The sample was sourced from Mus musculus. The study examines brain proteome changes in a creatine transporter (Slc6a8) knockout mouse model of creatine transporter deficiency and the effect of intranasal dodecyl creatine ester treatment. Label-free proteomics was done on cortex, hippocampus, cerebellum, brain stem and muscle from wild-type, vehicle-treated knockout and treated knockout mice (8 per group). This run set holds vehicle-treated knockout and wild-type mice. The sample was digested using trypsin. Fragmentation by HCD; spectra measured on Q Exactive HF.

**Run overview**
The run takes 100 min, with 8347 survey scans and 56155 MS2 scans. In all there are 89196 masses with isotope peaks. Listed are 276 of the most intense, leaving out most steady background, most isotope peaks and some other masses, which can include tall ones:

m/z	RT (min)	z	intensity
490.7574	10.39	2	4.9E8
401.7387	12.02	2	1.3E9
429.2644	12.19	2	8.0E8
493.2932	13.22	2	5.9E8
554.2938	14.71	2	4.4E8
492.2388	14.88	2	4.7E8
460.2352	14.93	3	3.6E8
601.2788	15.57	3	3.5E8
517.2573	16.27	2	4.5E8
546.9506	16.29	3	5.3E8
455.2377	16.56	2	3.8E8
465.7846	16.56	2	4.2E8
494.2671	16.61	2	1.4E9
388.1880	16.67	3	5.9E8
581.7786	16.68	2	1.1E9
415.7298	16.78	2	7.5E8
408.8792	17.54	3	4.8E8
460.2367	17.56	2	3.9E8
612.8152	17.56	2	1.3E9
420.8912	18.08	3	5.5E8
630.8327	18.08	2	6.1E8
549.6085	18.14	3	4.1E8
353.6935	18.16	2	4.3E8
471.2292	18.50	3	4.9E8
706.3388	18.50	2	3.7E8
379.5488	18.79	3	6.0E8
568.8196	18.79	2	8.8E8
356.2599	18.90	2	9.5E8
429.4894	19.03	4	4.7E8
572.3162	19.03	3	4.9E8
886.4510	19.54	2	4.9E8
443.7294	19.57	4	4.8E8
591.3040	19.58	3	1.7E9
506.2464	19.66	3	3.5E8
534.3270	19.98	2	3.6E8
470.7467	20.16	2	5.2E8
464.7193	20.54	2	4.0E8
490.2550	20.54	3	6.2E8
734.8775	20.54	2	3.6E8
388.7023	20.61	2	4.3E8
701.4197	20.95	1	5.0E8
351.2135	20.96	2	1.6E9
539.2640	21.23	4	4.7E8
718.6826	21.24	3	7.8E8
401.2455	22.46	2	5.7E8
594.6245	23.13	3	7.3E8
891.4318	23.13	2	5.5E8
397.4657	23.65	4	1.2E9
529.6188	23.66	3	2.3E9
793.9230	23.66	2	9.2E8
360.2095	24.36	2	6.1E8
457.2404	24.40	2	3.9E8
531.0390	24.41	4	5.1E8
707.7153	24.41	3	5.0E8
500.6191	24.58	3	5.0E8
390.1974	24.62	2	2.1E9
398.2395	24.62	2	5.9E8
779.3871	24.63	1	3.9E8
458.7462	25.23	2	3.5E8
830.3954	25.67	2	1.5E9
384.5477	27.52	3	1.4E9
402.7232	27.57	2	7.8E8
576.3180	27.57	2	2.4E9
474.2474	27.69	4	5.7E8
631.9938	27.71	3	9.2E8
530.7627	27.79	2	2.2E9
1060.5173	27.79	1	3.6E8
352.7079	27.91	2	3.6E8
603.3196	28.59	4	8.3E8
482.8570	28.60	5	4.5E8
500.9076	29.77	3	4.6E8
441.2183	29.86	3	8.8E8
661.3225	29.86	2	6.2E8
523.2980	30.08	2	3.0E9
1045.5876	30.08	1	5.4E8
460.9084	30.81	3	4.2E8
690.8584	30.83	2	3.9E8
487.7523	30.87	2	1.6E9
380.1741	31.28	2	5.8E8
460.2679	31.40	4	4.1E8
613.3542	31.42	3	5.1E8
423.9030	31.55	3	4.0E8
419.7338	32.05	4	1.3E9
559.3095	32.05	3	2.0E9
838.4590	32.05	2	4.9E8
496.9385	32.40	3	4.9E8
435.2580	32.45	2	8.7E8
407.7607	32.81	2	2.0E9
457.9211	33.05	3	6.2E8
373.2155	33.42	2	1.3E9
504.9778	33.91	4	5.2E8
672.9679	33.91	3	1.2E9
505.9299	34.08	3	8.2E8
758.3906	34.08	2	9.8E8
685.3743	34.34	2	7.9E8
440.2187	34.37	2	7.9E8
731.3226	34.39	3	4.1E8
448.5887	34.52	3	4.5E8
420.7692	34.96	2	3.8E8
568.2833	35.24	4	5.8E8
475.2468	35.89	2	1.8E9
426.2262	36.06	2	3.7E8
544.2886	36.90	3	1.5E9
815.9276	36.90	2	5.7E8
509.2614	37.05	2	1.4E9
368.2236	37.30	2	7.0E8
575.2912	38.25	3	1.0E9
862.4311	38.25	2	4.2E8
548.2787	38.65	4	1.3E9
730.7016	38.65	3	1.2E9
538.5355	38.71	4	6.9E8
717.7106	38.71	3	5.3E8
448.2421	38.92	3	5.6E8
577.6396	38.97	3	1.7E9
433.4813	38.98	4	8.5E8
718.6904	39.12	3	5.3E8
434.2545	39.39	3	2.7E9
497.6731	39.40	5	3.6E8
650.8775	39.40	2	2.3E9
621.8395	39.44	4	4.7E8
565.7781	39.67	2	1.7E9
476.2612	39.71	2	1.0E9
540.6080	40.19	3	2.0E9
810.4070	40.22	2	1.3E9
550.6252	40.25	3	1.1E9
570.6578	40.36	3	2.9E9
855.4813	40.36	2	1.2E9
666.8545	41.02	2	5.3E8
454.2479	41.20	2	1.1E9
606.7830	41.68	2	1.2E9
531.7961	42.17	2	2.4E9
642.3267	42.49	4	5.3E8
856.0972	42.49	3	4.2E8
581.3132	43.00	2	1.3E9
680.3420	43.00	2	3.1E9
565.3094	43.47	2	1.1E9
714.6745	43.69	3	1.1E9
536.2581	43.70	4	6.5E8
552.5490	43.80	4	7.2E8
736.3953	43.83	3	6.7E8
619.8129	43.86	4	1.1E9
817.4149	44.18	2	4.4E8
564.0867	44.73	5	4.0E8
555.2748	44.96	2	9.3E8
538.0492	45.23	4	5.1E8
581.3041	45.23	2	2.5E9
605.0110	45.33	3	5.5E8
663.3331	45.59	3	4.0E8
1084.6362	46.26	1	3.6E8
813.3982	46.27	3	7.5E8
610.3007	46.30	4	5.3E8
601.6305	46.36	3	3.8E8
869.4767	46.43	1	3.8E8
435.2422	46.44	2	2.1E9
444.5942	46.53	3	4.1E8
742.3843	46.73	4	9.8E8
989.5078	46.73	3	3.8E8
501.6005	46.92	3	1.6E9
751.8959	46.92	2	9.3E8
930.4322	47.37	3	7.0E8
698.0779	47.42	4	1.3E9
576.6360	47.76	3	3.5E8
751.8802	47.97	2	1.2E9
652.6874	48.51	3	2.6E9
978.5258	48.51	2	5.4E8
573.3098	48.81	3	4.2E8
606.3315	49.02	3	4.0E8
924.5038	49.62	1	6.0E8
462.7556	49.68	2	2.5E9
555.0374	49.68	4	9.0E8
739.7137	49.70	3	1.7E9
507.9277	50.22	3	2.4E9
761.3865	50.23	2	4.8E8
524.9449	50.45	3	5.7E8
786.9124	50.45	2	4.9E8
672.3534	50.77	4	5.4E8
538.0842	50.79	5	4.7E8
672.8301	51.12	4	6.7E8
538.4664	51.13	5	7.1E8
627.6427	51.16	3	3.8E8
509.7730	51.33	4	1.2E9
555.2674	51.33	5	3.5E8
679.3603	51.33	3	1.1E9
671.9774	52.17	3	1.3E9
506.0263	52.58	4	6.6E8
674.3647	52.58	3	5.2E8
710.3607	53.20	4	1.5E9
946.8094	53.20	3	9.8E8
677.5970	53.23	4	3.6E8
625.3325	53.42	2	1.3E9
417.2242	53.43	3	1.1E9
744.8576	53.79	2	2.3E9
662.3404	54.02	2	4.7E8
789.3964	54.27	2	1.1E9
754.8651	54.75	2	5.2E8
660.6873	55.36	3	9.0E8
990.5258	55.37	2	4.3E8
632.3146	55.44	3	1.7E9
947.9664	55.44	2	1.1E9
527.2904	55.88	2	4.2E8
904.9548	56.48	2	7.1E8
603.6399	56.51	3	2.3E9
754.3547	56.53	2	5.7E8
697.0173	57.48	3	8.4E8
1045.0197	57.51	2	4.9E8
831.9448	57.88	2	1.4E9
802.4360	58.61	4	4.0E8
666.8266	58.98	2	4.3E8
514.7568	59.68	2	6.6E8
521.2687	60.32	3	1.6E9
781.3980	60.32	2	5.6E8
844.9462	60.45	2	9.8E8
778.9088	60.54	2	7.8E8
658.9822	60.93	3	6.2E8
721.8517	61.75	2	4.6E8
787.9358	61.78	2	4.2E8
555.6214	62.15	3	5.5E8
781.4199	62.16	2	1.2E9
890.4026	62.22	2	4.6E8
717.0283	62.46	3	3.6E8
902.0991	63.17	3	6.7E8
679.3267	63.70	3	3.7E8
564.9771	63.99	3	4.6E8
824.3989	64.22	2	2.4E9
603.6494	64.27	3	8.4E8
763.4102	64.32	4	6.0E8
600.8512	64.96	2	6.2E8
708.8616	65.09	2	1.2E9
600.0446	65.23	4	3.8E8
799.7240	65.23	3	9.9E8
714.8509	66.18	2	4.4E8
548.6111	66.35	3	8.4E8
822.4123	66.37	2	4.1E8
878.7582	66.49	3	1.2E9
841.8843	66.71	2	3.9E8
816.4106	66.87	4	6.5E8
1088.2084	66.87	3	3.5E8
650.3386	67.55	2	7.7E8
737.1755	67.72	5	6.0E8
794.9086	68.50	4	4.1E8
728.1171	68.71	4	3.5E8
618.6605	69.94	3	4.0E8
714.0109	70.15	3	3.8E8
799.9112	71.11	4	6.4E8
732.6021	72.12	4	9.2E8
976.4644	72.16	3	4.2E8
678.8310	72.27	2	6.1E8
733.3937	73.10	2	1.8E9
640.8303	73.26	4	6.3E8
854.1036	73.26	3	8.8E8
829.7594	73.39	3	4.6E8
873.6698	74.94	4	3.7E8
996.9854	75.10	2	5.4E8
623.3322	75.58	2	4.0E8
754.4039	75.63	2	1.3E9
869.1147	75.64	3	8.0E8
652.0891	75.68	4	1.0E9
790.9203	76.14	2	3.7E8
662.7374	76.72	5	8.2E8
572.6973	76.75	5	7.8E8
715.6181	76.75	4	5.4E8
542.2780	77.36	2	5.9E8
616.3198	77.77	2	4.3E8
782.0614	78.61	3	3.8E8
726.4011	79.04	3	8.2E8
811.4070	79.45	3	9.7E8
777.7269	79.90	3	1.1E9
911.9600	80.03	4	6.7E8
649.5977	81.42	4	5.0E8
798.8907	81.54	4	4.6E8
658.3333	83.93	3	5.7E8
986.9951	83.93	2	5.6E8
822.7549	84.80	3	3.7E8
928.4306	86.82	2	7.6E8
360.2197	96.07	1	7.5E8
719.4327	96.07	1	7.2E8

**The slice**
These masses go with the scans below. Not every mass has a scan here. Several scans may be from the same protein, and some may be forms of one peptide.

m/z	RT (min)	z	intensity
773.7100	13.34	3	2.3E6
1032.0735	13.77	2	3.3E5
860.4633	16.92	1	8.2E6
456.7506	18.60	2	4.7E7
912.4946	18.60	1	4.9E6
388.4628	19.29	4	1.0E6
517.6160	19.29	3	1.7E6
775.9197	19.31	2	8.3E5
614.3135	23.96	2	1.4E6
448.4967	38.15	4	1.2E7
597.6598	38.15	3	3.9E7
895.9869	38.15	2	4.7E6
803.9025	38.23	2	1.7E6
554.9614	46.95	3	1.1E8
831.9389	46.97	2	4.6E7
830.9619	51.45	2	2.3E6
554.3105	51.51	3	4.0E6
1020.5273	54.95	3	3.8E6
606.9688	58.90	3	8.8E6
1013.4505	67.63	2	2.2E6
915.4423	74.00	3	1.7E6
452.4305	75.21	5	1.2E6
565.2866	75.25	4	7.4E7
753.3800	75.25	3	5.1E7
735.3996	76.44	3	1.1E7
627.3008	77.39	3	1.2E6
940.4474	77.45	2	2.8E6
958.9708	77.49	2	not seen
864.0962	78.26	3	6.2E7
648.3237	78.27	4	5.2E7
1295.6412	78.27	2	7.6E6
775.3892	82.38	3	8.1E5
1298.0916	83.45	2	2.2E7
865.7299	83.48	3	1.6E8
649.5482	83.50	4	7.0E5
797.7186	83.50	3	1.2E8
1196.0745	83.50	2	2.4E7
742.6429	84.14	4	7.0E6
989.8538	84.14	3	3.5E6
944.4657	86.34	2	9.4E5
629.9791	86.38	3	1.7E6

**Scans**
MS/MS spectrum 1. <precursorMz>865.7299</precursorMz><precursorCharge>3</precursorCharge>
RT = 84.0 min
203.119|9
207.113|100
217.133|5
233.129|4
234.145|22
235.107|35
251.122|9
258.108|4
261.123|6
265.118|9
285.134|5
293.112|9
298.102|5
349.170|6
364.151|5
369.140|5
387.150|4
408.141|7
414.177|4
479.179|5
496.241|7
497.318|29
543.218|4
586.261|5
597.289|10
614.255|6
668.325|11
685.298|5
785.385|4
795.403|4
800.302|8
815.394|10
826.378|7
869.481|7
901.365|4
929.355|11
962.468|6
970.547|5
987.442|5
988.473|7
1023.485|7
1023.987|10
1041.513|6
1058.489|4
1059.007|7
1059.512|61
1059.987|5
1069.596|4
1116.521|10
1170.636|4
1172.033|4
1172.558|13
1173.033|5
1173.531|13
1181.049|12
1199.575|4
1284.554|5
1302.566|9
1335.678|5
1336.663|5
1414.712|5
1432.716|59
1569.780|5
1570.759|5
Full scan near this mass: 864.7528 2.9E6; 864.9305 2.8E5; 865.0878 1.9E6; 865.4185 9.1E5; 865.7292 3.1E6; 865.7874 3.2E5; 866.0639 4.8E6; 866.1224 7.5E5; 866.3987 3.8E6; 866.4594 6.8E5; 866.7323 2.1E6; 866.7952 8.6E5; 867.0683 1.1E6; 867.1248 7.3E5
Candidate peptides:
- AYEDAAEEFHPYIPFFATFDSK (confident, 99%)
Fragment matches: {"234.145": "y2", "349.170": "y3", "496.241": "y4", "597.289": "y5", "668.325": "y6", "815.394": "y7", "962.468": "y8", "1059.512": "y9", "1335.678": "y11", "1432.716": "y12", "1569.780": "y13", "785.385": "y13++", "1023.485": "y17++", "1059.007": "y18++", "1116.521": "y19++", "1181.049": "y20++", "235.107": "b2", "364.151": "b3", "479.179": "b4", "1041.513": "y9-H2O", "1414.712": "y12-H2O", "1172.033": "y20-H2O++", "207.113": "a2", "233.129": "internal-PY-CO", "258.108": "internal-DAA", "261.123": "internal-PY", "265.118": "internal-YE-CO", "285.134": "internal-FH", "293.112": "internal-YE", "387.150": "internal-EDAA", "408.141": "internal-YED", "414.177": "internal-EFH", "543.218": "internal-EEFH", "1023.987": "y17++ iso1"}

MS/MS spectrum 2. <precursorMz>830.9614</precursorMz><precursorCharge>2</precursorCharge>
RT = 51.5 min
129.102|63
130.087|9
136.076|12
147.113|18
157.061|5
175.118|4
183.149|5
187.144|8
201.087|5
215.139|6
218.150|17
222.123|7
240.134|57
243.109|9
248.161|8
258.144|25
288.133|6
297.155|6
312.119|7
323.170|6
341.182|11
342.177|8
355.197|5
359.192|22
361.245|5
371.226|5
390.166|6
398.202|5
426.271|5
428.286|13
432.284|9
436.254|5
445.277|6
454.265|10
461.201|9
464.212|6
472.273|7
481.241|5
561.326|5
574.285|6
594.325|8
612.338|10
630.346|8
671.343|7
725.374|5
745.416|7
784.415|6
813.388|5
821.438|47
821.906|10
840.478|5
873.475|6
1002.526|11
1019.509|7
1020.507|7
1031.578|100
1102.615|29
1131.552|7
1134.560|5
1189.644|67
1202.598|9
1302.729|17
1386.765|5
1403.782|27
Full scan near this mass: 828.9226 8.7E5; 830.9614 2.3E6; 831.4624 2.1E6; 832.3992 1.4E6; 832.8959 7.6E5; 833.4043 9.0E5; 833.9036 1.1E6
Candidate peptides:
- EKTISAPLPYEALTK (confident, 99%)
Fragment matches: {"147.113": "y1", "248.161": "y2", "361.245": "y3", "432.284": "y4", "561.326": "y5", "821.438": "y7", "1031.578": "y9", "1102.615": "y10", "1189.644": "y11", "1302.729": "y12", "1403.782": "y13", "258.144": "b2", "359.192": "b3", "472.273": "b4", "630.346": "b6", "840.478": "b8", "129.102": "y1-H2O", "130.087": "y1-NH3", "1386.765": "y13-NH3", "240.134": "b2-H2O", "341.182": "b3-H2O", "454.265": "b4-H2O", "612.338": "b6-H2O", "355.197": "b7-H2O++", "187.144": "internal-TI-CO", "201.087": "internal-EA", "215.139": "internal-TI", "390.166": "internal-PYE", "461.201": "internal-PYEA", "574.285": "internal-PYEAL", "671.343": "internal-PLPYEA", "136.076": "Y immonium"}

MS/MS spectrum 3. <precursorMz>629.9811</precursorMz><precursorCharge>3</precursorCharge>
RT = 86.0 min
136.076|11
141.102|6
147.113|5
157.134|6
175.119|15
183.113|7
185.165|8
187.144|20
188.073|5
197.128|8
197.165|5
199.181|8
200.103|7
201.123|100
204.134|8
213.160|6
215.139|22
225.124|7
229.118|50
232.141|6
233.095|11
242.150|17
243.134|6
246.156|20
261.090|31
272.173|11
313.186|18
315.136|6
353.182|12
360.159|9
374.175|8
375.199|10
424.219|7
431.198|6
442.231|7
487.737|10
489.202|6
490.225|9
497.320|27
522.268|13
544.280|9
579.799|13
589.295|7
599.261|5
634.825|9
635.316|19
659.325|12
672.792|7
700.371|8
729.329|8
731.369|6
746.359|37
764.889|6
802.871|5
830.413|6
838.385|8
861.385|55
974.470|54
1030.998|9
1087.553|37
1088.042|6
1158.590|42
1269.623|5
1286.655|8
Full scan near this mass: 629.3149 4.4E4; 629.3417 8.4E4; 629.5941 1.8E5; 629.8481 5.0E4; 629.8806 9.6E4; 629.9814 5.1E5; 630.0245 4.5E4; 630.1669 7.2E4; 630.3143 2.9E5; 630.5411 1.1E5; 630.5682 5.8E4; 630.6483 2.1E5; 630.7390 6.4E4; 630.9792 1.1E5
Candidate peptides:
- DLMELQALIDSHFEAR (confident, 99%)
Fragment matches: {"175.119": "y1", "246.156": "y2", "375.199": "y3", "522.268": "y4", "659.325": "y5", "746.359": "y6", "861.385": "y7", "431.198": "y7++", "974.470": "y8", "487.737": "y8++", "1087.553": "y9", "544.280": "y9++", "1158.590": "y10", "579.799": "y10++", "1286.655": "y11", "700.371": "y12++", "764.889": "y13++", "830.413": "y14++", "229.118": "b2", "360.159": "b3", "489.202": "b4", "729.329": "y6-NH3", "1269.623": "y11-NH3", "634.825": "y11-H2O++", "635.316": "y11-NH3++", "201.123": "a2", "200.103": "internal-QA", "215.139": "internal-EL-CO", "225.124": "internal-EL-H2O", "233.095": "internal-ME-CO", "242.150": "internal-LQ", "243.134": "internal-EL", "261.090": "internal-ME", "313.186": "internal-LQA", "374.175": "internal-LME", "442.231": "internal-ELQA"}

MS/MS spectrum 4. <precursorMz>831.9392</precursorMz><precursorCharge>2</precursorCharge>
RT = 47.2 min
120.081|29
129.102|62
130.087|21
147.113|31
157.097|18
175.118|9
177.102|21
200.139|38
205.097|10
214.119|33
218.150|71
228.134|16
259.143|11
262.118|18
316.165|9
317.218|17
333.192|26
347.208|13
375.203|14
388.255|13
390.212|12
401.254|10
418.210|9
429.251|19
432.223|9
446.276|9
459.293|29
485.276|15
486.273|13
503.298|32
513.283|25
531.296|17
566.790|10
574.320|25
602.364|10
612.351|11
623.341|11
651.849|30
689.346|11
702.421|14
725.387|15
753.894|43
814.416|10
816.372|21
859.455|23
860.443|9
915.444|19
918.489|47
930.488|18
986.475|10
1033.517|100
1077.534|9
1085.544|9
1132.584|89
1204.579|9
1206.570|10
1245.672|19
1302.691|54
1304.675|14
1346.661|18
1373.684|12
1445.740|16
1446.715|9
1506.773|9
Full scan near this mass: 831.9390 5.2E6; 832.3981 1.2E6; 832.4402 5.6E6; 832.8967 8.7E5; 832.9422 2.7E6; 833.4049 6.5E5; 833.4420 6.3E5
Candidate peptides:
- GVGFGLVDSEKDAAVAK (confident, 99%)
Fragment matches: {"147.113": "y1", "218.150": "y2", "317.218": "y3", "388.255": "y4", "459.293": "y5", "574.320": "y6", "702.421": "y7", "918.489": "y9", "1033.517": "y10", "1132.584": "y11", "1245.672": "y12", "623.341": "y12++", "1302.691": "y13", "651.849": "y13++", "725.387": "y14++", "1506.773": "y15", "753.894": "y15++", "157.097": "b2", "214.119": "b3", "418.210": "b5", "531.296": "b6", "1204.579": "b12", "1346.661": "b14", "1445.740": "b15", "130.087": "y1-NH3", "200.139": "y2-H2O", "513.283": "b6-H2O", "612.351": "b7-H2O", "814.416": "b9-H2O", "129.102": "a2", "390.212": "a5", "503.298": "a6", "177.102": "internal-GF-CO", "205.097": "internal-GF", "262.118": "internal-GFG", "375.203": "internal-GFGL", "120.081": "F immonium"}
Looks chimeric with: NLTEEM[Oxidation]AGLDENIAK/2 at m/z 832.40, with b2 228.134, y6 689.346, y8 859.455, y9 930.488, y11 1206.570

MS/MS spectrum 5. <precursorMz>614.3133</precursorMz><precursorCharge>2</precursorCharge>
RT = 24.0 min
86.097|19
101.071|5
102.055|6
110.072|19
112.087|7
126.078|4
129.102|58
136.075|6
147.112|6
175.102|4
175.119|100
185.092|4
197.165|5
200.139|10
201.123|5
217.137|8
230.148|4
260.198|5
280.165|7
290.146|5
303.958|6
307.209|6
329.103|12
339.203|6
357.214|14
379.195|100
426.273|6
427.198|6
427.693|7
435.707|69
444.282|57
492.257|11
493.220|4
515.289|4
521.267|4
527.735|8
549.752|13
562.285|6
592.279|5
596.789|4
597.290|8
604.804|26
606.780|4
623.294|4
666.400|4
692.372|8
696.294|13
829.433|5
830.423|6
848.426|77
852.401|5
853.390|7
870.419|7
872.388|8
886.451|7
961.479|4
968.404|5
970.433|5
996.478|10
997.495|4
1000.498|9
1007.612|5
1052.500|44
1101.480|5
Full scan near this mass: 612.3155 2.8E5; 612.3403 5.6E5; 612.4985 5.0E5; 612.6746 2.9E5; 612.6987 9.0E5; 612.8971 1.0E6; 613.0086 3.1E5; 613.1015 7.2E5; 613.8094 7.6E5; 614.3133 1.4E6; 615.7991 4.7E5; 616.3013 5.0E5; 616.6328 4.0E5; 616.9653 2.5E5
Candidate peptides:
- NLNGHSIGPYR (confident, 99%)
Fragment matches: {"175.119": "y1", "492.257": "y4", "692.372": "y6", "829.433": "y7", "886.451": "y8", "1000.498": "y9", "623.294": "b6", "200.139": "a2", "86.097": "L/I immonium", "110.072": "H immonium", "112.087": "R-NH3 immonium", "136.075": "Y immonium"}

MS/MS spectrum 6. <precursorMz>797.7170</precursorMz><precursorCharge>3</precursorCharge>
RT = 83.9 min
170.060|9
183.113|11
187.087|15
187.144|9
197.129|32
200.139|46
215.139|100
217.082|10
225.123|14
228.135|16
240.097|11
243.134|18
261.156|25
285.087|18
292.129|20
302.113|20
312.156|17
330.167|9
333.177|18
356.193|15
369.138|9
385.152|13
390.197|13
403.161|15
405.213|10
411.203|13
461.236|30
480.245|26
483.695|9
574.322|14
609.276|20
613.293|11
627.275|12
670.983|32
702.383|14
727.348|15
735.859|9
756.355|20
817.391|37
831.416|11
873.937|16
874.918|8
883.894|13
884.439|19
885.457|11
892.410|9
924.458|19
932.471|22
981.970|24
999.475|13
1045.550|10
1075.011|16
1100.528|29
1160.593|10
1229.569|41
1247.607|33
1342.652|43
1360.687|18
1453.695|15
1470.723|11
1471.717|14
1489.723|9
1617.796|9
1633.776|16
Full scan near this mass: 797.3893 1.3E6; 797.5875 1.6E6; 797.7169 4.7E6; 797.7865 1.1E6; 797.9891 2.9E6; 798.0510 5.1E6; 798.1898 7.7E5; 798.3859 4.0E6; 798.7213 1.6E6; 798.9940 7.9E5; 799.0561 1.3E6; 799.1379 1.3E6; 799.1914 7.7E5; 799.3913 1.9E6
Candidate peptides:
- ELWDTLYQLETDKFEFGEK (confident, 99%)
Fragment matches: {"333.177": "y3", "480.245": "y4", "756.355": "y6", "999.475": "y8", "1100.528": "y9", "1229.569": "y10", "1342.652": "y11", "1470.723": "y12", "735.859": "y12++", "1633.776": "y13", "817.391": "y13++", "873.937": "y14++", "924.458": "y15++", "981.970": "y16++", "1075.011": "y17++", "243.134": "b2", "1453.695": "y12-NH3", "727.348": "y12-NH3++", "225.123": "b2-H2O", "411.203": "b3-H2O", "627.275": "b5-H2O", "215.139": "a2", "217.082": "internal-DT", "292.129": "internal-YQ", "302.113": "internal-WD", "312.156": "internal-DTL-H2O", "330.167": "internal-DTL", "385.152": "internal-WDT-H2O", "403.161": "internal-WDT", "405.213": "internal-LYQ", "1471.717": "y12 iso1"}

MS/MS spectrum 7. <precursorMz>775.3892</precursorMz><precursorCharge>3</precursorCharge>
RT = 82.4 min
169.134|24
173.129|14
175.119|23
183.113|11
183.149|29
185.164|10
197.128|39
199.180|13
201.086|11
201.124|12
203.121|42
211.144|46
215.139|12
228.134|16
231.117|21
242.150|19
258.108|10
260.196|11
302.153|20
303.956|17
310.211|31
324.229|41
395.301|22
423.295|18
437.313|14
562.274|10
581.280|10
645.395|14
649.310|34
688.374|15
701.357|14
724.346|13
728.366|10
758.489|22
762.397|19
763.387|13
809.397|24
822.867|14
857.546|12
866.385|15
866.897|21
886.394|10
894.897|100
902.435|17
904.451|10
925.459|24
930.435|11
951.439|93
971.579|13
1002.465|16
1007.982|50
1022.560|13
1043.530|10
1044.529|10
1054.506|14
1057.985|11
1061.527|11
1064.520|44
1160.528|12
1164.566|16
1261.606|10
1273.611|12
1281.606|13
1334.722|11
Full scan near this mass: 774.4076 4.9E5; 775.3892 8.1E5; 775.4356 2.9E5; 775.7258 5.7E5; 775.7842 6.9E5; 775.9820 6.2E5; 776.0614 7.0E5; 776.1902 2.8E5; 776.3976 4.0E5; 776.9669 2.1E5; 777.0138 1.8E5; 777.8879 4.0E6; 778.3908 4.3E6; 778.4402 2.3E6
Candidate peptides:
- VPLILGSPEDVQEYLSC[Carbamidomethyl]VQR plus a sodium ion in place of a proton (+21.982 Da), site not determined (fairly confident, 90%)
Fragment matches: {"175.119": "y1", "562.274": "y4", "649.310": "y5", "762.397": "y6", "925.459": "y7", "1054.506": "y8", "822.867": "y13++", "866.385": "y14++", "894.897": "y15++", "951.439": "y16++", "1007.982": "y17++", "1064.520": "y18++", "197.128": "b2", "310.211": "b3", "423.295": "b4", "1043.530": "b10", "886.394": "y15-NH3++", "169.134": "a2", "395.301": "a4", "173.129": "internal-LS-CO", "183.113": "internal-LS-H2O", "183.149": "internal-PL-CO", "201.124": "internal-LS", "211.144": "internal-PL", "228.134": "internal-VQ", "258.108": "internal-QE", "324.229": "internal-PLI", "437.313": "internal-PLIL", "1044.529": "b10 iso1"}

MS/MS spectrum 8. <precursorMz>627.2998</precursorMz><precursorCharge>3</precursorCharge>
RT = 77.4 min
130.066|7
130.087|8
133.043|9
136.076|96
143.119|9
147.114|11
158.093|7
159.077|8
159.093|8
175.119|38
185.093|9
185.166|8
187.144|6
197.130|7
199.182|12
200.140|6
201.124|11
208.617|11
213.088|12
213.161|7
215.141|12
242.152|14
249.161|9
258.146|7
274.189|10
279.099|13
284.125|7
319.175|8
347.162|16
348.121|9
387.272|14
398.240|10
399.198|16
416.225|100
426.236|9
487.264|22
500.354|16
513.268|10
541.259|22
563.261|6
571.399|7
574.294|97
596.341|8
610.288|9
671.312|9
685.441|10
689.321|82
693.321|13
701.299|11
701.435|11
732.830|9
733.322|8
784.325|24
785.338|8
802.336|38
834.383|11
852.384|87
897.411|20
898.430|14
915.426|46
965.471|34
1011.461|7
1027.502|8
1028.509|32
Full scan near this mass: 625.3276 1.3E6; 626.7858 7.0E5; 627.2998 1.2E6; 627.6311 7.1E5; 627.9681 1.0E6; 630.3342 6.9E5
Candidate peptides:
- DPASGIC[Carbamidomethyl]TLLYDSAPSGR (confident, 99%)
Fragment matches: {"175.119": "y1", "319.175": "y3", "416.225": "y4", "208.617": "y4++", "487.264": "y5", "574.294": "y6", "689.321": "y7", "852.384": "y8", "965.471": "y9", "213.088": "b2", "284.125": "b3", "541.259": "b6", "701.299": "b7", "802.336": "b8", "915.426": "b9", "1028.509": "b10", "158.093": "y1-NH3", "399.198": "y4-NH3", "671.312": "y7-H2O", "834.383": "y8-H2O", "784.325": "b8-H2O", "897.411": "b9-H2O", "185.093": "a2", "513.268": "a6", "159.077": "internal-AS", "187.144": "internal-TL-CO", "197.130": "internal-TL-H2O", "215.141": "internal-TL", "258.146": "internal-SGI", "279.099": "internal-YD", "426.236": "internal-PASGI", "133.043": "C(cam) immonium", "136.076": "Y immonium"}

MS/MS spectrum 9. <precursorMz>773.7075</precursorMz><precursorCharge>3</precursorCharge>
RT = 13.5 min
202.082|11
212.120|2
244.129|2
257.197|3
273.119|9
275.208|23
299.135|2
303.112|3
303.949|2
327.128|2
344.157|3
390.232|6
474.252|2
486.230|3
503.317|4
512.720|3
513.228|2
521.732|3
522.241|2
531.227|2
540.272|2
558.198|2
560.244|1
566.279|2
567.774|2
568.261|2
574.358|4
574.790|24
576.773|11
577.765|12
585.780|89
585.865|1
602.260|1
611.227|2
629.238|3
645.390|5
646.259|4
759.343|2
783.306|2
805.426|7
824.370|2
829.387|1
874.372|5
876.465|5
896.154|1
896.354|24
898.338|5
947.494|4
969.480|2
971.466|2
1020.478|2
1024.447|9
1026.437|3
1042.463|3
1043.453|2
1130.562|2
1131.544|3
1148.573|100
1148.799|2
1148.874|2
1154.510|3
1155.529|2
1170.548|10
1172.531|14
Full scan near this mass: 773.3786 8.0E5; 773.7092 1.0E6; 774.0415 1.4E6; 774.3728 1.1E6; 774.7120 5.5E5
Candidate peptides: none found

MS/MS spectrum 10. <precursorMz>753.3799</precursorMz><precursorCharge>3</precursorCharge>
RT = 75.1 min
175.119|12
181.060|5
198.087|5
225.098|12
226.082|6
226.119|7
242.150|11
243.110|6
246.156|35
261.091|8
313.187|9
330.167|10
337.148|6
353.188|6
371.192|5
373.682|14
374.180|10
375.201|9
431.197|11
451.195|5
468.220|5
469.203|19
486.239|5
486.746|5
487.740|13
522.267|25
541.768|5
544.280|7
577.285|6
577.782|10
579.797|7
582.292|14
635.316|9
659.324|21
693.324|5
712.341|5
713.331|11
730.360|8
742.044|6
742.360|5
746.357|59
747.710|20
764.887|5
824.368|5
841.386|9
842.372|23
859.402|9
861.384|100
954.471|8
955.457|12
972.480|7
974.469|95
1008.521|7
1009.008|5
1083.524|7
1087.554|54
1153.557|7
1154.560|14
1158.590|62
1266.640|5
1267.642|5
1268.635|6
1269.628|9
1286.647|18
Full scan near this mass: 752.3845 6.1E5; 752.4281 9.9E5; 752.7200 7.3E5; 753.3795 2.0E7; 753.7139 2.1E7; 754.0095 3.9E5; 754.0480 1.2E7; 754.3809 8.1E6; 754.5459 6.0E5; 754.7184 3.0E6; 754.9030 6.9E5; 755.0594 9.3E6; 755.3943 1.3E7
Relative to scan 3, this peptide measures about 370.20 Da heavier. Shared peaks include that scan's y8, y8++, y9, y9++, y10, y10++, y11 and y13++. Moved by the same mass: scan 3's b3 to 730.360 (b6 here), b4 to 859.402 (b7 here).
Candidate peptides:
- QNKDLMELQALIDSHFEAR (confident, 99%)
Fragment matches: {"175.119": "y1", "246.156": "y2", "375.201": "y3", "522.267": "y4", "659.324": "y5", "330.167": "y5++", "746.357": "y6", "373.682": "y6++", "861.384": "y7", "431.197": "y7++", "974.469": "y8", "487.740": "y8++", "1087.554": "y9", "544.280": "y9++", "1158.590": "y10", "579.797": "y10++", "1286.647": "y11", "764.887": "y13++", "1008.521": "y17++", "243.110": "b2", "730.360": "b6", "859.402": "b7", "972.480": "b8", "486.746": "b8++", "1268.635": "y11-H2O", "1269.628": "y11-NH3", "635.316": "y11-NH3++", "225.098": "b2-H2O", "226.082": "b2-NH3", "353.188": "b3-H2O", "468.220": "b4-H2O", "469.203": "b4-NH3", "582.292": "b5-NH3", "712.341": "b6-H2O", "713.331": "b6-NH3", "841.386": "b7-H2O", "842.372": "b7-NH3", "954.471": "b8-H2O", "955.457": "b8-NH3", "1083.524": "b9-NH3", "541.768": "b9-H2O++", "1153.557": "b10-H2O", "1154.560": "b10-NH3", "577.285": "b10-H2O++", "577.782": "b10-NH3++", "1266.640": "b11-H2O", "1267.642": "b11-NH3", "747.710": "prec-NH3+++", "242.150": "internal-LQ", "261.091": "internal-ME", "313.187": "internal-LQA", "371.192": "internal-ELQ"}

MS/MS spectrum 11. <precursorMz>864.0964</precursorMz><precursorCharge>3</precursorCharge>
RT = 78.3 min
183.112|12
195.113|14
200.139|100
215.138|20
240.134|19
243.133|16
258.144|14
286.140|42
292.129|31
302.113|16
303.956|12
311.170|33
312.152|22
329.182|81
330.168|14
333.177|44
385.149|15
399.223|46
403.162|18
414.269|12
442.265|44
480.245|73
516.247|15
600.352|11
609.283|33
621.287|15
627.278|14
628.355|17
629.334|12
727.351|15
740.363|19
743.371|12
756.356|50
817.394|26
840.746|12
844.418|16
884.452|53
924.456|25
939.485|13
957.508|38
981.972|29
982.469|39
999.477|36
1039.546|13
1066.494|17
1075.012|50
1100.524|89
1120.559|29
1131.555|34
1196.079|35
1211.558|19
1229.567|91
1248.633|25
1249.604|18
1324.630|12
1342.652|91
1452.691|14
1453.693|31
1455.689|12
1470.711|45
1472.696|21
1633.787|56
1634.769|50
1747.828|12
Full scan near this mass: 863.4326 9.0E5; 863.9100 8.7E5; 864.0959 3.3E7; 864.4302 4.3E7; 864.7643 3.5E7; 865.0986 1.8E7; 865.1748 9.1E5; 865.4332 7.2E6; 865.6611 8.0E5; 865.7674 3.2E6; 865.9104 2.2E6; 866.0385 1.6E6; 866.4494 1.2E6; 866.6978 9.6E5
Against scan 6, the neutral mass is about 199.14 Da heavier. Recurring here: that scan's y10, y11, y12, y13, y13++, y15++, y16++ and y17++. Shifted by that mass: scan 6's b2 to 442.265 (b4 here).
Candidate peptides:
- AKELWDTLYQLETDKFEFGEK (confident, 99%)
Fragment matches: {"333.177": "y3", "480.245": "y4", "609.283": "y5", "756.356": "y6", "884.452": "y7", "999.477": "y8", "1100.524": "y9", "1229.567": "y10", "1342.652": "y11", "1470.711": "y12", "1633.787": "y13", "817.394": "y13++", "924.456": "y15++", "981.972": "y16++", "1075.012": "y17++", "1131.555": "y18++", "1196.079": "y19++", "200.139": "b2", "329.182": "b3", "442.265": "b4", "743.371": "b6", "844.418": "b7", "957.508": "b8", "1120.559": "b9", "1248.633": "b10", "258.144": "y2-H2O", "1211.558": "y10-H2O", "1324.630": "y11-H2O", "1452.691": "y12-H2O", "1453.693": "y12-NH3", "727.351": "y12-NH3++", "1066.494": "y17-NH3++", "183.112": "b2-NH3", "311.170": "b3-H2O", "312.152": "b3-NH3", "939.485": "b8-H2O", "414.269": "a4", "215.138": "internal-TL", "243.133": "internal-EL", "292.129": "internal-YQ", "302.113": "internal-WD", "330.168": "internal-DTL", "385.149": "internal-WDT-H2O", "403.162": "internal-WDT", "516.247": "internal-LWDT", "982.469": "y16++ iso1"}

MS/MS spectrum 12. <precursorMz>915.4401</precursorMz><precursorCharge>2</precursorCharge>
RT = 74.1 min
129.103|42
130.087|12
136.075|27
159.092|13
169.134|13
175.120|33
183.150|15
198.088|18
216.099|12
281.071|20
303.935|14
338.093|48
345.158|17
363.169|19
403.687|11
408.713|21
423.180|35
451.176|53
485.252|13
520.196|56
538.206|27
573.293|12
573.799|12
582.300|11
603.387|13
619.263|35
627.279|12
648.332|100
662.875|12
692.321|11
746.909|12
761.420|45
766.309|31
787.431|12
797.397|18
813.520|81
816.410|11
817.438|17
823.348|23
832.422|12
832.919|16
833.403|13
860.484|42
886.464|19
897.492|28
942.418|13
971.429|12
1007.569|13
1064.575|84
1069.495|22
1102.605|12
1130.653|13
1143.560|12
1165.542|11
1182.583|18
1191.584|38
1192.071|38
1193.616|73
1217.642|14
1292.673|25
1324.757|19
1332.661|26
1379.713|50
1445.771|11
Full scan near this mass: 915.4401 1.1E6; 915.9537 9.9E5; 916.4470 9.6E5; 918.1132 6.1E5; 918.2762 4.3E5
Candidate peptides: none found
Several fragments fit a peptide of similar m/z: QSFPPVC[Carbamidomethyl]THNMLDDSSDPILTTIR/3 at m/z 915.44, with y1 175.120, b2 216.099, b3 363.169, y5 603.387, y7 813.520, y10 1102.605, y11 1217.642, y12 1332.661

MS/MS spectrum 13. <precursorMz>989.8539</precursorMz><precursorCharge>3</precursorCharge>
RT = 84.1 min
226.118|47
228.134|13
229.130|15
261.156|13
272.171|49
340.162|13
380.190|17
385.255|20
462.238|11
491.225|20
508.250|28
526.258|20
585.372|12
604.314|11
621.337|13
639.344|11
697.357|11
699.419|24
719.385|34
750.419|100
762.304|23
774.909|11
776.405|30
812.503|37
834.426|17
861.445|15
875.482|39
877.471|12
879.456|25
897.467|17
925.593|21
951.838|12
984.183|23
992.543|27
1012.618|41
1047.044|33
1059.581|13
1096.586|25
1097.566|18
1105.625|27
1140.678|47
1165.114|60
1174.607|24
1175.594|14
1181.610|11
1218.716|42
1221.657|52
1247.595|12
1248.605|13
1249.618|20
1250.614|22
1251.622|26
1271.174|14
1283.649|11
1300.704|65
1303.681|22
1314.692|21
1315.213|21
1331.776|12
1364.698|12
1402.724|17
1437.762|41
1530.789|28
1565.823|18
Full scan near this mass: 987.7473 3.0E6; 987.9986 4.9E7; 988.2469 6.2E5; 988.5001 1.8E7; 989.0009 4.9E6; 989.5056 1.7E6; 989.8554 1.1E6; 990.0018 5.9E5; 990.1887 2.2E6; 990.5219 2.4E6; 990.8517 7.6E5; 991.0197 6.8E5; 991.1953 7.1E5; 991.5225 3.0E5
Candidate peptides:
- GGPQSVIHVLADEVQHC[Carbamidomethyl]QSILNSLLPR (confident, 99%)
Fragment matches: {"272.171": "y2", "385.255": "y3", "585.372": "y5", "699.419": "y6", "812.503": "y7", "925.593": "y8", "1012.618": "y9", "1140.678": "y10", "1300.704": "y11", "1437.762": "y12", "719.385": "y12++", "1565.823": "y13", "897.467": "y15++", "1047.044": "y18++", "1096.586": "y19++", "1165.114": "y20++", "1221.657": "y21++", "1271.174": "y22++", "1314.692": "y23++", "951.838": "y25+++", "340.162": "b4", "526.258": "b6", "639.344": "b7", "776.405": "b8", "875.482": "b9", "1059.581": "b11", "1174.607": "b12", "1303.681": "b13", "1402.724": "b14", "1530.789": "b15", "834.426": "b16++", "774.909": "y13-NH3++", "508.250": "b6-H2O", "621.337": "b7-H2O", "380.190": "b8-NH3++", "1283.649": "b24-NH3++", "984.183": "prec-NH3+++", "226.118": "internal-PQ", "228.134": "internal-VQ"}
Looks chimeric with: DSC[Carbamidomethyl]SAQILILEPPYFVK/2 at m/z 990.52, with y6 750.419, b7 762.304, y7 879.456, y8 992.543, y9 1105.625, y10 1218.716

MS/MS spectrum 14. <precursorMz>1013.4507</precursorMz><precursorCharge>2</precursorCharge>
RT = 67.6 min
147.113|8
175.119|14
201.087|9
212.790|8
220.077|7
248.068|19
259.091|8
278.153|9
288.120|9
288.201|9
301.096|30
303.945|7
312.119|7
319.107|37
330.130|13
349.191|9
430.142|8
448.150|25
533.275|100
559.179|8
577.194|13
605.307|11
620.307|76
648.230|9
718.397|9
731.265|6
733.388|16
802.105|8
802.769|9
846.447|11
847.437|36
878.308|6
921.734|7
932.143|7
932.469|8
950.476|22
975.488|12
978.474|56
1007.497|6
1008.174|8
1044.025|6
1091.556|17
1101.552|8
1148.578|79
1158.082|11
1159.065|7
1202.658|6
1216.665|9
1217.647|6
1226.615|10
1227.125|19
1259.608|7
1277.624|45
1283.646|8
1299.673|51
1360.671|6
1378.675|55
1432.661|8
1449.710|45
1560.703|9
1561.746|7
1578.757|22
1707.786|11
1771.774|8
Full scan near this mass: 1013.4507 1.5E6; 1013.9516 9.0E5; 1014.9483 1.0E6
Candidate peptides:
- C[Carbamidomethyl]SAEEATEGLMNLSPSAMK (confident, 99%)
Fragment matches: {"147.113": "y1", "278.153": "y2", "349.191": "y3", "533.275": "y5", "620.307": "y6", "733.388": "y7", "847.437": "y8", "978.474": "y9", "1091.556": "y10", "1148.578": "y11", "1277.624": "y12", "1378.675": "y13", "1449.710": "y14", "1578.757": "y15", "1707.786": "y16", "248.068": "b2", "319.107": "b3", "448.150": "b4", "577.194": "b5", "648.230": "b6", "1259.608": "y12-H2O", "1360.671": "y13-H2O", "301.096": "b3-H2O", "430.142": "b4-H2O", "559.179": "b5-H2O", "731.265": "b7-H2O", "220.077": "a2", "201.087": "internal-AE", "259.091": "internal-EE", "288.120": "internal-SAE", "312.119": "internal-AEE-H2O", "330.130": "internal-AEE"}

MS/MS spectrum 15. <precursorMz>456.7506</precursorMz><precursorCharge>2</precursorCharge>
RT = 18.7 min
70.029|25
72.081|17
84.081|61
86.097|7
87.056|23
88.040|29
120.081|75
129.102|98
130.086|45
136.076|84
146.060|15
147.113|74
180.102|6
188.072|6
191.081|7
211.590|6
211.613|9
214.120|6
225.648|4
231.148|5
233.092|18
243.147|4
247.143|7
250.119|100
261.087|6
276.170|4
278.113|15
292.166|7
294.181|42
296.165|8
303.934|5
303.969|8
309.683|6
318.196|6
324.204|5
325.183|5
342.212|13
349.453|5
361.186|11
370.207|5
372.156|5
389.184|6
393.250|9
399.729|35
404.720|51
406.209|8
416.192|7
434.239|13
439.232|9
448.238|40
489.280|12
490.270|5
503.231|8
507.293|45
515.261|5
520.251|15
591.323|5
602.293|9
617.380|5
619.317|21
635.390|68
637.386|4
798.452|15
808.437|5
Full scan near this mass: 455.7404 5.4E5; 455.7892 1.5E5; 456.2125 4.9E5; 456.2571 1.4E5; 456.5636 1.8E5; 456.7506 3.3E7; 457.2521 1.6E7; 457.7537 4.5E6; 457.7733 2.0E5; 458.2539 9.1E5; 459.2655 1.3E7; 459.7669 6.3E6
Candidate peptides:
- NYKNVFK (confident, 99%)
Fragment matches: {"147.113": "y1", "294.181": "y2", "393.250": "y3", "507.293": "y4", "635.390": "y5", "318.196": "y5++", "798.452": "y6", "399.729": "y6++", "278.113": "b2", "406.209": "b3", "520.251": "b4", "619.317": "b5", "129.102": "y1-H2O", "130.086": "y1-NH3", "276.170": "y2-H2O", "489.280": "y4-H2O", "490.270": "y4-NH3", "309.683": "y5-NH3++", "261.087": "b2-NH3", "389.184": "b3-NH3", "602.293": "b5-NH3", "87.056": "a1", "250.119": "a2", "591.323": "a5", "448.238": "prec-NH3++", "214.120": "internal-NV", "243.147": "internal-KN", "247.143": "internal-VF", "292.166": "internal-YK", "342.212": "internal-KNV", "361.186": "internal-NVF", "72.081": "V immonium", "84.081": "K-NH3 immonium", "120.081": "F immonium", "136.076": "Y immonium"}

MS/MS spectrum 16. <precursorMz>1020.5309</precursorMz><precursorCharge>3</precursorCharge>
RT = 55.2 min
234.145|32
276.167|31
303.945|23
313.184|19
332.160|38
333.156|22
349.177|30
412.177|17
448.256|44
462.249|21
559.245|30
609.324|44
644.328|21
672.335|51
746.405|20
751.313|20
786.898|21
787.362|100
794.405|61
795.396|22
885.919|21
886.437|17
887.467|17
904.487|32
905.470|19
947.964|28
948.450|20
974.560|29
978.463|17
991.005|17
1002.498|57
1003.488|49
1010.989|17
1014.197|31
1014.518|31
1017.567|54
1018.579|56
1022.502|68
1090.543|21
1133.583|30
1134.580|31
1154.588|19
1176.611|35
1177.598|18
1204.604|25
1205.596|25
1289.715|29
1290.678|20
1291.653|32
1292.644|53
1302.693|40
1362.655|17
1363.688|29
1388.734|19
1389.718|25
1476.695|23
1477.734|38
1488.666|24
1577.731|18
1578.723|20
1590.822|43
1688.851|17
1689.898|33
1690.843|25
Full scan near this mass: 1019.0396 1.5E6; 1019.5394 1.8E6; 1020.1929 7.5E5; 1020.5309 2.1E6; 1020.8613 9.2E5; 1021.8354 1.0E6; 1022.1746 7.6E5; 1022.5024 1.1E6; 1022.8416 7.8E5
Candidate peptides: not identified

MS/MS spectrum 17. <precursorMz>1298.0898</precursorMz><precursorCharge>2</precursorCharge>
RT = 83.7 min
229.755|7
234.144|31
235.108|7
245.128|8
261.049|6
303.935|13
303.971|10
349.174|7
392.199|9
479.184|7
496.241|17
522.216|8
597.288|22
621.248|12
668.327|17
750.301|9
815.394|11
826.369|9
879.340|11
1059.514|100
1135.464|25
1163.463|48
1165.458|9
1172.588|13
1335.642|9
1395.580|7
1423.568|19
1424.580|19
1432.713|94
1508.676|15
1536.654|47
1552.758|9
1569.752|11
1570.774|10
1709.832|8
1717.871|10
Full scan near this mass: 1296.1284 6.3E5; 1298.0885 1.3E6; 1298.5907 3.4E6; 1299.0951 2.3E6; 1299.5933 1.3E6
The same neutral mass as scan 1, in a different charge state and at about the same time. Recurring here: that scan's y3, y4, y5, y6, y7, y9, y12 and y13.
Candidate peptides:
- AYEDAAEEFHPYIPFFATFDSK (confident, 99%)
Fragment matches: {"234.144": "y2", "349.174": "y3", "496.241": "y4", "597.288": "y5", "668.327": "y6", "815.394": "y7", "1059.514": "y9", "1172.588": "y10", "1335.642": "y11", "1432.713": "y12", "1569.752": "y13", "235.108": "b2", "479.184": "b4", "621.248": "b6", "750.301": "b7", "879.340": "b8", "1163.463": "b10", "1423.568": "b12", "1536.654": "b13", "1552.758": "y13-NH3", "1135.464": "a10", "1395.580": "a12", "1508.676": "a13", "245.128": "internal-PF", "392.199": "internal-PFF", "1424.580": "b12 iso1"}

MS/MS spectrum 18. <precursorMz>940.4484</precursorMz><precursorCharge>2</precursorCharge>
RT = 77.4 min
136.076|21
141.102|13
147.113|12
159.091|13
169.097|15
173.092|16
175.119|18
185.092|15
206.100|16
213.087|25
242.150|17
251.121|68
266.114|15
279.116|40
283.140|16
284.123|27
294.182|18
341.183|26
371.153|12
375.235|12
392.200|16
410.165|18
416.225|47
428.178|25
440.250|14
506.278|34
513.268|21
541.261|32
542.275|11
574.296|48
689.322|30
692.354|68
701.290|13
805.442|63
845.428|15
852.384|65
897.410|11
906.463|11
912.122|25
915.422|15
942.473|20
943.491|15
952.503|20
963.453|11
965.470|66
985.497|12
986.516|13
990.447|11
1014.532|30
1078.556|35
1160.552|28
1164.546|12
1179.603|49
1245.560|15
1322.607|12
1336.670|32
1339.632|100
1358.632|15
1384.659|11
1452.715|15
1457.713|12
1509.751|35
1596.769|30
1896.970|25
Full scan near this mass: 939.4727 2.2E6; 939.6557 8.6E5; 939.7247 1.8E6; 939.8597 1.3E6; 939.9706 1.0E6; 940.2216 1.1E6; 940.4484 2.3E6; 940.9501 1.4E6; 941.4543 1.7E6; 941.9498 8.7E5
Same neutral mass as scan 8, in a different charge state and at about the same time. Shared peaks include scan 8's b7, b9, y1, y4, y6, y7, y8 and y9.
Candidate peptides:
- DPASGIC[Carbamidomethyl]TLLYDSAPSGR (confident, 99%)
Fragment matches: {"175.119": "y1", "416.225": "y4", "574.296": "y6", "689.322": "y7", "852.384": "y8", "965.470": "y9", "1078.556": "y10", "1179.603": "y11", "1339.632": "y12", "1452.715": "y13", "1509.751": "y14", "1596.769": "y15", "213.087": "b2", "284.123": "b3", "371.153": "b4", "428.178": "b5", "541.261": "b6", "701.290": "b7", "915.422": "b9", "1322.607": "y12-NH3", "266.114": "b3-H2O", "410.165": "b5-H2O", "897.410": "b9-H2O", "185.092": "a2", "513.268": "a6", "141.102": "internal-PA-CO", "169.097": "internal-PA", "136.076": "Y immonium"}

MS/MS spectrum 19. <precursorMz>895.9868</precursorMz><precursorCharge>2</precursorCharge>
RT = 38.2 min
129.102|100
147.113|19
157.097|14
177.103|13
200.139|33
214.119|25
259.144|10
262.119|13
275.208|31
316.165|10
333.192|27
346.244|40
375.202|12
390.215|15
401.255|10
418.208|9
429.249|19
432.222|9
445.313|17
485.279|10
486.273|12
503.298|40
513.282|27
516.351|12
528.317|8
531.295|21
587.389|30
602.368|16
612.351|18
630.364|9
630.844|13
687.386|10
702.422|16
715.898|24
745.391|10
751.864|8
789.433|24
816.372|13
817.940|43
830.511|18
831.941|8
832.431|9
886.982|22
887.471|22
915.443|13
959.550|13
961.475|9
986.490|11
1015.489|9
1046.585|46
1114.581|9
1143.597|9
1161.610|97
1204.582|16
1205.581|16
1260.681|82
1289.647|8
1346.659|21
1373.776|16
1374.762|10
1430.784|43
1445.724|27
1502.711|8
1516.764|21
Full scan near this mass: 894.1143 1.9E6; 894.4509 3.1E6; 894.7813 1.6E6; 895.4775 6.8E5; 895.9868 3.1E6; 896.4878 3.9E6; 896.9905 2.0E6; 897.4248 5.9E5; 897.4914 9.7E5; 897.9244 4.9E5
Against scan 4, the neutral mass is about 128.10 Da heavier. Shared peaks include that scan's b2, b3, b5, b6, b12, b14, b15 and y1. Shifted by that mass: scan 4's y2 to 346.244 (y3 here), y3 to 445.313 (y4 here), y4 to 516.351 (y5 here), y5 to 587.389 (y6 here), y6 to 702.422 (y7 here).
Candidate peptides:
- GVGFGLVDSEKDAAVAKK (confident, 99%)
Fragment matches: {"147.113": "y1", "275.208": "y2", "346.244": "y3", "445.313": "y4", "516.351": "y5", "587.389": "y6", "702.422": "y7", "830.511": "y8", "959.550": "y9", "1046.585": "y10", "1161.610": "y11", "1260.681": "y12", "630.844": "y12++", "1373.776": "y13", "687.386": "y13++", "1430.784": "y14", "715.898": "y14++", "789.433": "y15++", "817.940": "y16++", "157.097": "b2", "214.119": "b3", "418.208": "b5", "531.295": "b6", "630.364": "b7", "745.391": "b8", "961.475": "b10", "1204.582": "b12", "1346.659": "b14", "1445.724": "b15", "1516.764": "b16", "1143.597": "y11-H2O", "513.282": "b6-H2O", "612.351": "b7-H2O", "129.102": "a2", "390.215": "a5", "503.298": "a6", "602.368": "a7", "886.982": "prec-H2O++", "887.471": "prec-NH3++", "200.139": "internal-AK", "262.119": "internal-GFG", "375.202": "internal-GFGL", "1205.581": "b12 iso1"}

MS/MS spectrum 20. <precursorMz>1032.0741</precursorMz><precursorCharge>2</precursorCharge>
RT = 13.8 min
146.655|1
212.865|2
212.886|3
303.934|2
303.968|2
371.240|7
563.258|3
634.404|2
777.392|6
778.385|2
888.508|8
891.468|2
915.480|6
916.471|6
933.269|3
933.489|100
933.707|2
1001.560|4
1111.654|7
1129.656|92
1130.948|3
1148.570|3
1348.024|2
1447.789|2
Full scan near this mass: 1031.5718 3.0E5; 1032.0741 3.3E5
Candidate peptides: unassigned

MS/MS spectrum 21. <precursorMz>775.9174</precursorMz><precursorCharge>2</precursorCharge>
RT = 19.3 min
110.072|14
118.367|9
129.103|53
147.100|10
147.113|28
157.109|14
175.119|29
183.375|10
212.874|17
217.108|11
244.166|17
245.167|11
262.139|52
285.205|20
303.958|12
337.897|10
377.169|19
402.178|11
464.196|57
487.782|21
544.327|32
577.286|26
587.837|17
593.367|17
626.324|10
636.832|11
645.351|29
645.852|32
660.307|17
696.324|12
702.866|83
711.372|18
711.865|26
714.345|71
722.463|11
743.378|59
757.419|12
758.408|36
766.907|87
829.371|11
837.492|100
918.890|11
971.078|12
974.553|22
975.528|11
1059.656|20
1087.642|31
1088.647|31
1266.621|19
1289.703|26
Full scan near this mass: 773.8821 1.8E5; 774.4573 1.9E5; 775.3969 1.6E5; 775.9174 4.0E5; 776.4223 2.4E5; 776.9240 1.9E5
Candidate peptides:
- RKPLNIDHLSDDK (confident, 99%)
Fragment matches: {"147.113": "y1", "262.139": "y2", "377.169": "y3", "464.196": "y4", "577.286": "y5", "714.345": "y6", "829.371": "y7", "1266.621": "y11", "285.205": "b2", "722.463": "b6", "837.492": "b7", "974.553": "b8", "487.782": "b8++", "1087.642": "b9", "544.327": "b9++", "587.837": "b10++", "1289.703": "b11", "645.351": "b11++", "702.866": "b12++", "129.103": "y1-H2O", "696.324": "y6-H2O", "636.832": "b11-NH3++", "766.907": "prec-H2O++", "110.072": "H immonium", "645.852": "b11++ iso1", "1088.647": "b9 iso1"}

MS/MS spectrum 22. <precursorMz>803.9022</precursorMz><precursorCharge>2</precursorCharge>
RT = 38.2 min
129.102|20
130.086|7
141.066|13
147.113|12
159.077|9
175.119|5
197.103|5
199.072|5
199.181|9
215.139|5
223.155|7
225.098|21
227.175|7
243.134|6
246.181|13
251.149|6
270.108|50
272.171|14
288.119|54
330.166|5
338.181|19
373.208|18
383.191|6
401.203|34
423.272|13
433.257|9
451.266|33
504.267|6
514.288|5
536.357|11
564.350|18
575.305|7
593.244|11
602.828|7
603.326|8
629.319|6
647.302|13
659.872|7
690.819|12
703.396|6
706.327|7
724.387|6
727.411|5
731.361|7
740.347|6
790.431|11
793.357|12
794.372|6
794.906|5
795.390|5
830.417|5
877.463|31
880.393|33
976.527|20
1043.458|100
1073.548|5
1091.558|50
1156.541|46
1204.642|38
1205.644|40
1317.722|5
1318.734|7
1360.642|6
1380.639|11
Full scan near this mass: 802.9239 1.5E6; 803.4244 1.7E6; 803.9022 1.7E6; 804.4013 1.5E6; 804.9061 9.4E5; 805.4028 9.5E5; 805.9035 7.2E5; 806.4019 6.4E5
Candidate peptides:
- ILSHIYSSLGC[Carbamidomethyl]NSR (confident, 99%)
Fragment matches: {"175.119": "y1", "593.244": "y5", "706.327": "y6", "793.357": "y7", "880.393": "y8", "1043.458": "y9", "1156.541": "y10", "647.302": "y11++", "1380.639": "y12", "690.819": "y12++", "227.175": "b2", "451.266": "b4", "564.350": "b5", "727.411": "b6", "433.257": "b4-H2O", "199.181": "a2", "423.272": "a4", "536.357": "a5", "795.390": "prec-NH3++", "338.181": "internal-LSH"}
Looks chimeric with: ASEIIDVSSKAEEVK/2 at m/z 802.92, with y1 147.113, b2 159.077, y2 246.181, b3 288.119, b4 401.203, y4 504.267, b5 514.288, y5 575.305, y6 703.396, y7 790.431, y8 877.463, y9 976.527, y10 1091.558, y11 1204.642, y12 1317.722

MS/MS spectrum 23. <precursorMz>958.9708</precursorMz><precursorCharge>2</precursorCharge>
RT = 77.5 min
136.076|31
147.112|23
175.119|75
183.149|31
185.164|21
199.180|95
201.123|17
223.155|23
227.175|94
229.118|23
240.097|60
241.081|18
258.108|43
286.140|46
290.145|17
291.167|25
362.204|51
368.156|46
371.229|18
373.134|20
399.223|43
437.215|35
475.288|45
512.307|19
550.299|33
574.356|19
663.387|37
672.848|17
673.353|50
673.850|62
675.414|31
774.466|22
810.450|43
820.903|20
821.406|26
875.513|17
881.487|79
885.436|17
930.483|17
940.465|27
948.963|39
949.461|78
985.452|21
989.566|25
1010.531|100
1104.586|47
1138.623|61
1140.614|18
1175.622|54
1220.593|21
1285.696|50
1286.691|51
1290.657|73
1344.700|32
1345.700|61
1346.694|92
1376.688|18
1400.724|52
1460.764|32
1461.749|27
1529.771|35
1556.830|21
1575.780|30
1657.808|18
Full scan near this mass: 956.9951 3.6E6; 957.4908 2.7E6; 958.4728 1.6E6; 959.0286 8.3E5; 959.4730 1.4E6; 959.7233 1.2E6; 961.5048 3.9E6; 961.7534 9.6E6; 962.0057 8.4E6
Candidate peptides: unidentified
Several fragments fit a peptide of similar m/z: EQQEDFKEAFLLFDR/2 at m/z 957.97, with y1 175.119, b2 258.108, y2 290.145, y3 437.215, y4 550.299, y5 663.387, y6 810.450, y7 881.487, y8 1010.531, y9 1138.623, y10 1285.696, y11 1400.724, y12 1529.771

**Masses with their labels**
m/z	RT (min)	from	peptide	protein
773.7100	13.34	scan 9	unknown	-
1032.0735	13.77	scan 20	unknown	-
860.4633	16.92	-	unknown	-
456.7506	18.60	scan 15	NYKNVFK	Casq1
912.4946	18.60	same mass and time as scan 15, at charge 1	NYKNVFK	Casq1
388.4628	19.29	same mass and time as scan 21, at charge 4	RKPLNIDHLSDDK	Tnnt3
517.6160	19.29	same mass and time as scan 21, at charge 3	RKPLNIDHLSDDK	Tnnt3
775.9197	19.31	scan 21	RKPLNIDHLSDDK	Tnnt3
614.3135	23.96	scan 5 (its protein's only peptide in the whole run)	NLNGHSIGPYR	Metap2 (rests on one peptide)
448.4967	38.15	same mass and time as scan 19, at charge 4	GVGFGLVDSEKDAAVAKK	Casq1
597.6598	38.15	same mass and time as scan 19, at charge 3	GVGFGLVDSEKDAAVAKK	Casq1
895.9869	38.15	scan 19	GVGFGLVDSEKDAAVAKK	Casq1
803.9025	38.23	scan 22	ILSHIYSSLGC[Carbamidomethyl]NSR	Phka1
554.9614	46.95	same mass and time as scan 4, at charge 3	GVGFGLVDSEKDAAVAK	Casq1
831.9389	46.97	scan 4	GVGFGLVDSEKDAAVAK	Casq1
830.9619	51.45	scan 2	EKTISAPLPYEALTK	Phka1
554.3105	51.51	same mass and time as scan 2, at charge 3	EKTISAPLPYEALTK	Phka1
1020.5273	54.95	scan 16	unknown	-
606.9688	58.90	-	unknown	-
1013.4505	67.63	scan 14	C[Carbamidomethyl]SAEEATEGLMNLSPSAMK	Phka1
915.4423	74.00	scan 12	unknown	-
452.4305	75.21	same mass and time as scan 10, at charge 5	QNKDLMELQALIDSHFEAR	Tnnt3
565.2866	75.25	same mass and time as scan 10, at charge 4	QNKDLMELQALIDSHFEAR	Tnnt3
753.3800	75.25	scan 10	QNKDLMELQALIDSHFEAR	Tnnt3
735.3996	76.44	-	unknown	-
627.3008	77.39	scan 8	DPASGIC[Carbamidomethyl]TLLYDSAPSGR	Phka1
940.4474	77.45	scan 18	DPASGIC[Carbamidomethyl]TLLYDSAPSGR	Phka1
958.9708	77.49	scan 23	unknown	-
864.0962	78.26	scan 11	AKELWDTLYQLETDKFEFGEK	Tnnt3
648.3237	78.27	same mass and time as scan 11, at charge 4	AKELWDTLYQLETDKFEFGEK	Tnnt3
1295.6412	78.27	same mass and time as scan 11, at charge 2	AKELWDTLYQLETDKFEFGEK	Tnnt3
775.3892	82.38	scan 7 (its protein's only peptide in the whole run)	VPLILGSPEDVQEYLSC[Carbamidomethyl]VQR + a sodium ion in place of a proton (+21.982 Da) (site open)	Fbp2 (rests on one peptide)
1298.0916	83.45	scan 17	AYEDAAEEFHPYIPFFATFDSK	Casq1
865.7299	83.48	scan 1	AYEDAAEEFHPYIPFFATFDSK	Casq1
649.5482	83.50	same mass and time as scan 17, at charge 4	AYEDAAEEFHPYIPFFATFDSK	Casq1
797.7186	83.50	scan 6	ELWDTLYQLETDKFEFGEK	Tnnt3
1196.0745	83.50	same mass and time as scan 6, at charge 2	ELWDTLYQLETDKFEFGEK	Tnnt3
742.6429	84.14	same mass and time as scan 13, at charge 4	GGPQSVIHVLADEVQHC[Carbamidomethyl]QSILNSLLPR	Phka1
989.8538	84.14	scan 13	GGPQSVIHVLADEVQHC[Carbamidomethyl]QSILNSLLPR	Phka1
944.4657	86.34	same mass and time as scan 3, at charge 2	DLMELQALIDSHFEAR	Tnnt3
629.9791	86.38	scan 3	DLMELQALIDSHFEAR	Tnnt3

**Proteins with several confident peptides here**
- Scans 1, 4, 15, 17 and 19: 4 peptides of Calsequestrin-1 (Casq1, O09165). These scans cover residues 56-62, 103-120 and 196-217 of its 405 residues.
- Scans 2, 8, 13, 14, 18 and 22: 5 peptides of Phosphorylase b kinase regulatory subunit alpha, skeletal muscle isoform (Phka1, P18826). These scans cover residues 222-248, 478-491, 865-879, 938-956 and 1197-1214 of its 1241 residues.
- Scans 3, 6, 10, 11 and 21: 5 peptides of Troponin T, fast skeletal muscle (Tnnt3, Q9QZ47). These scans cover residues 78-96, 197-209 and 214-234 of its 272 residues.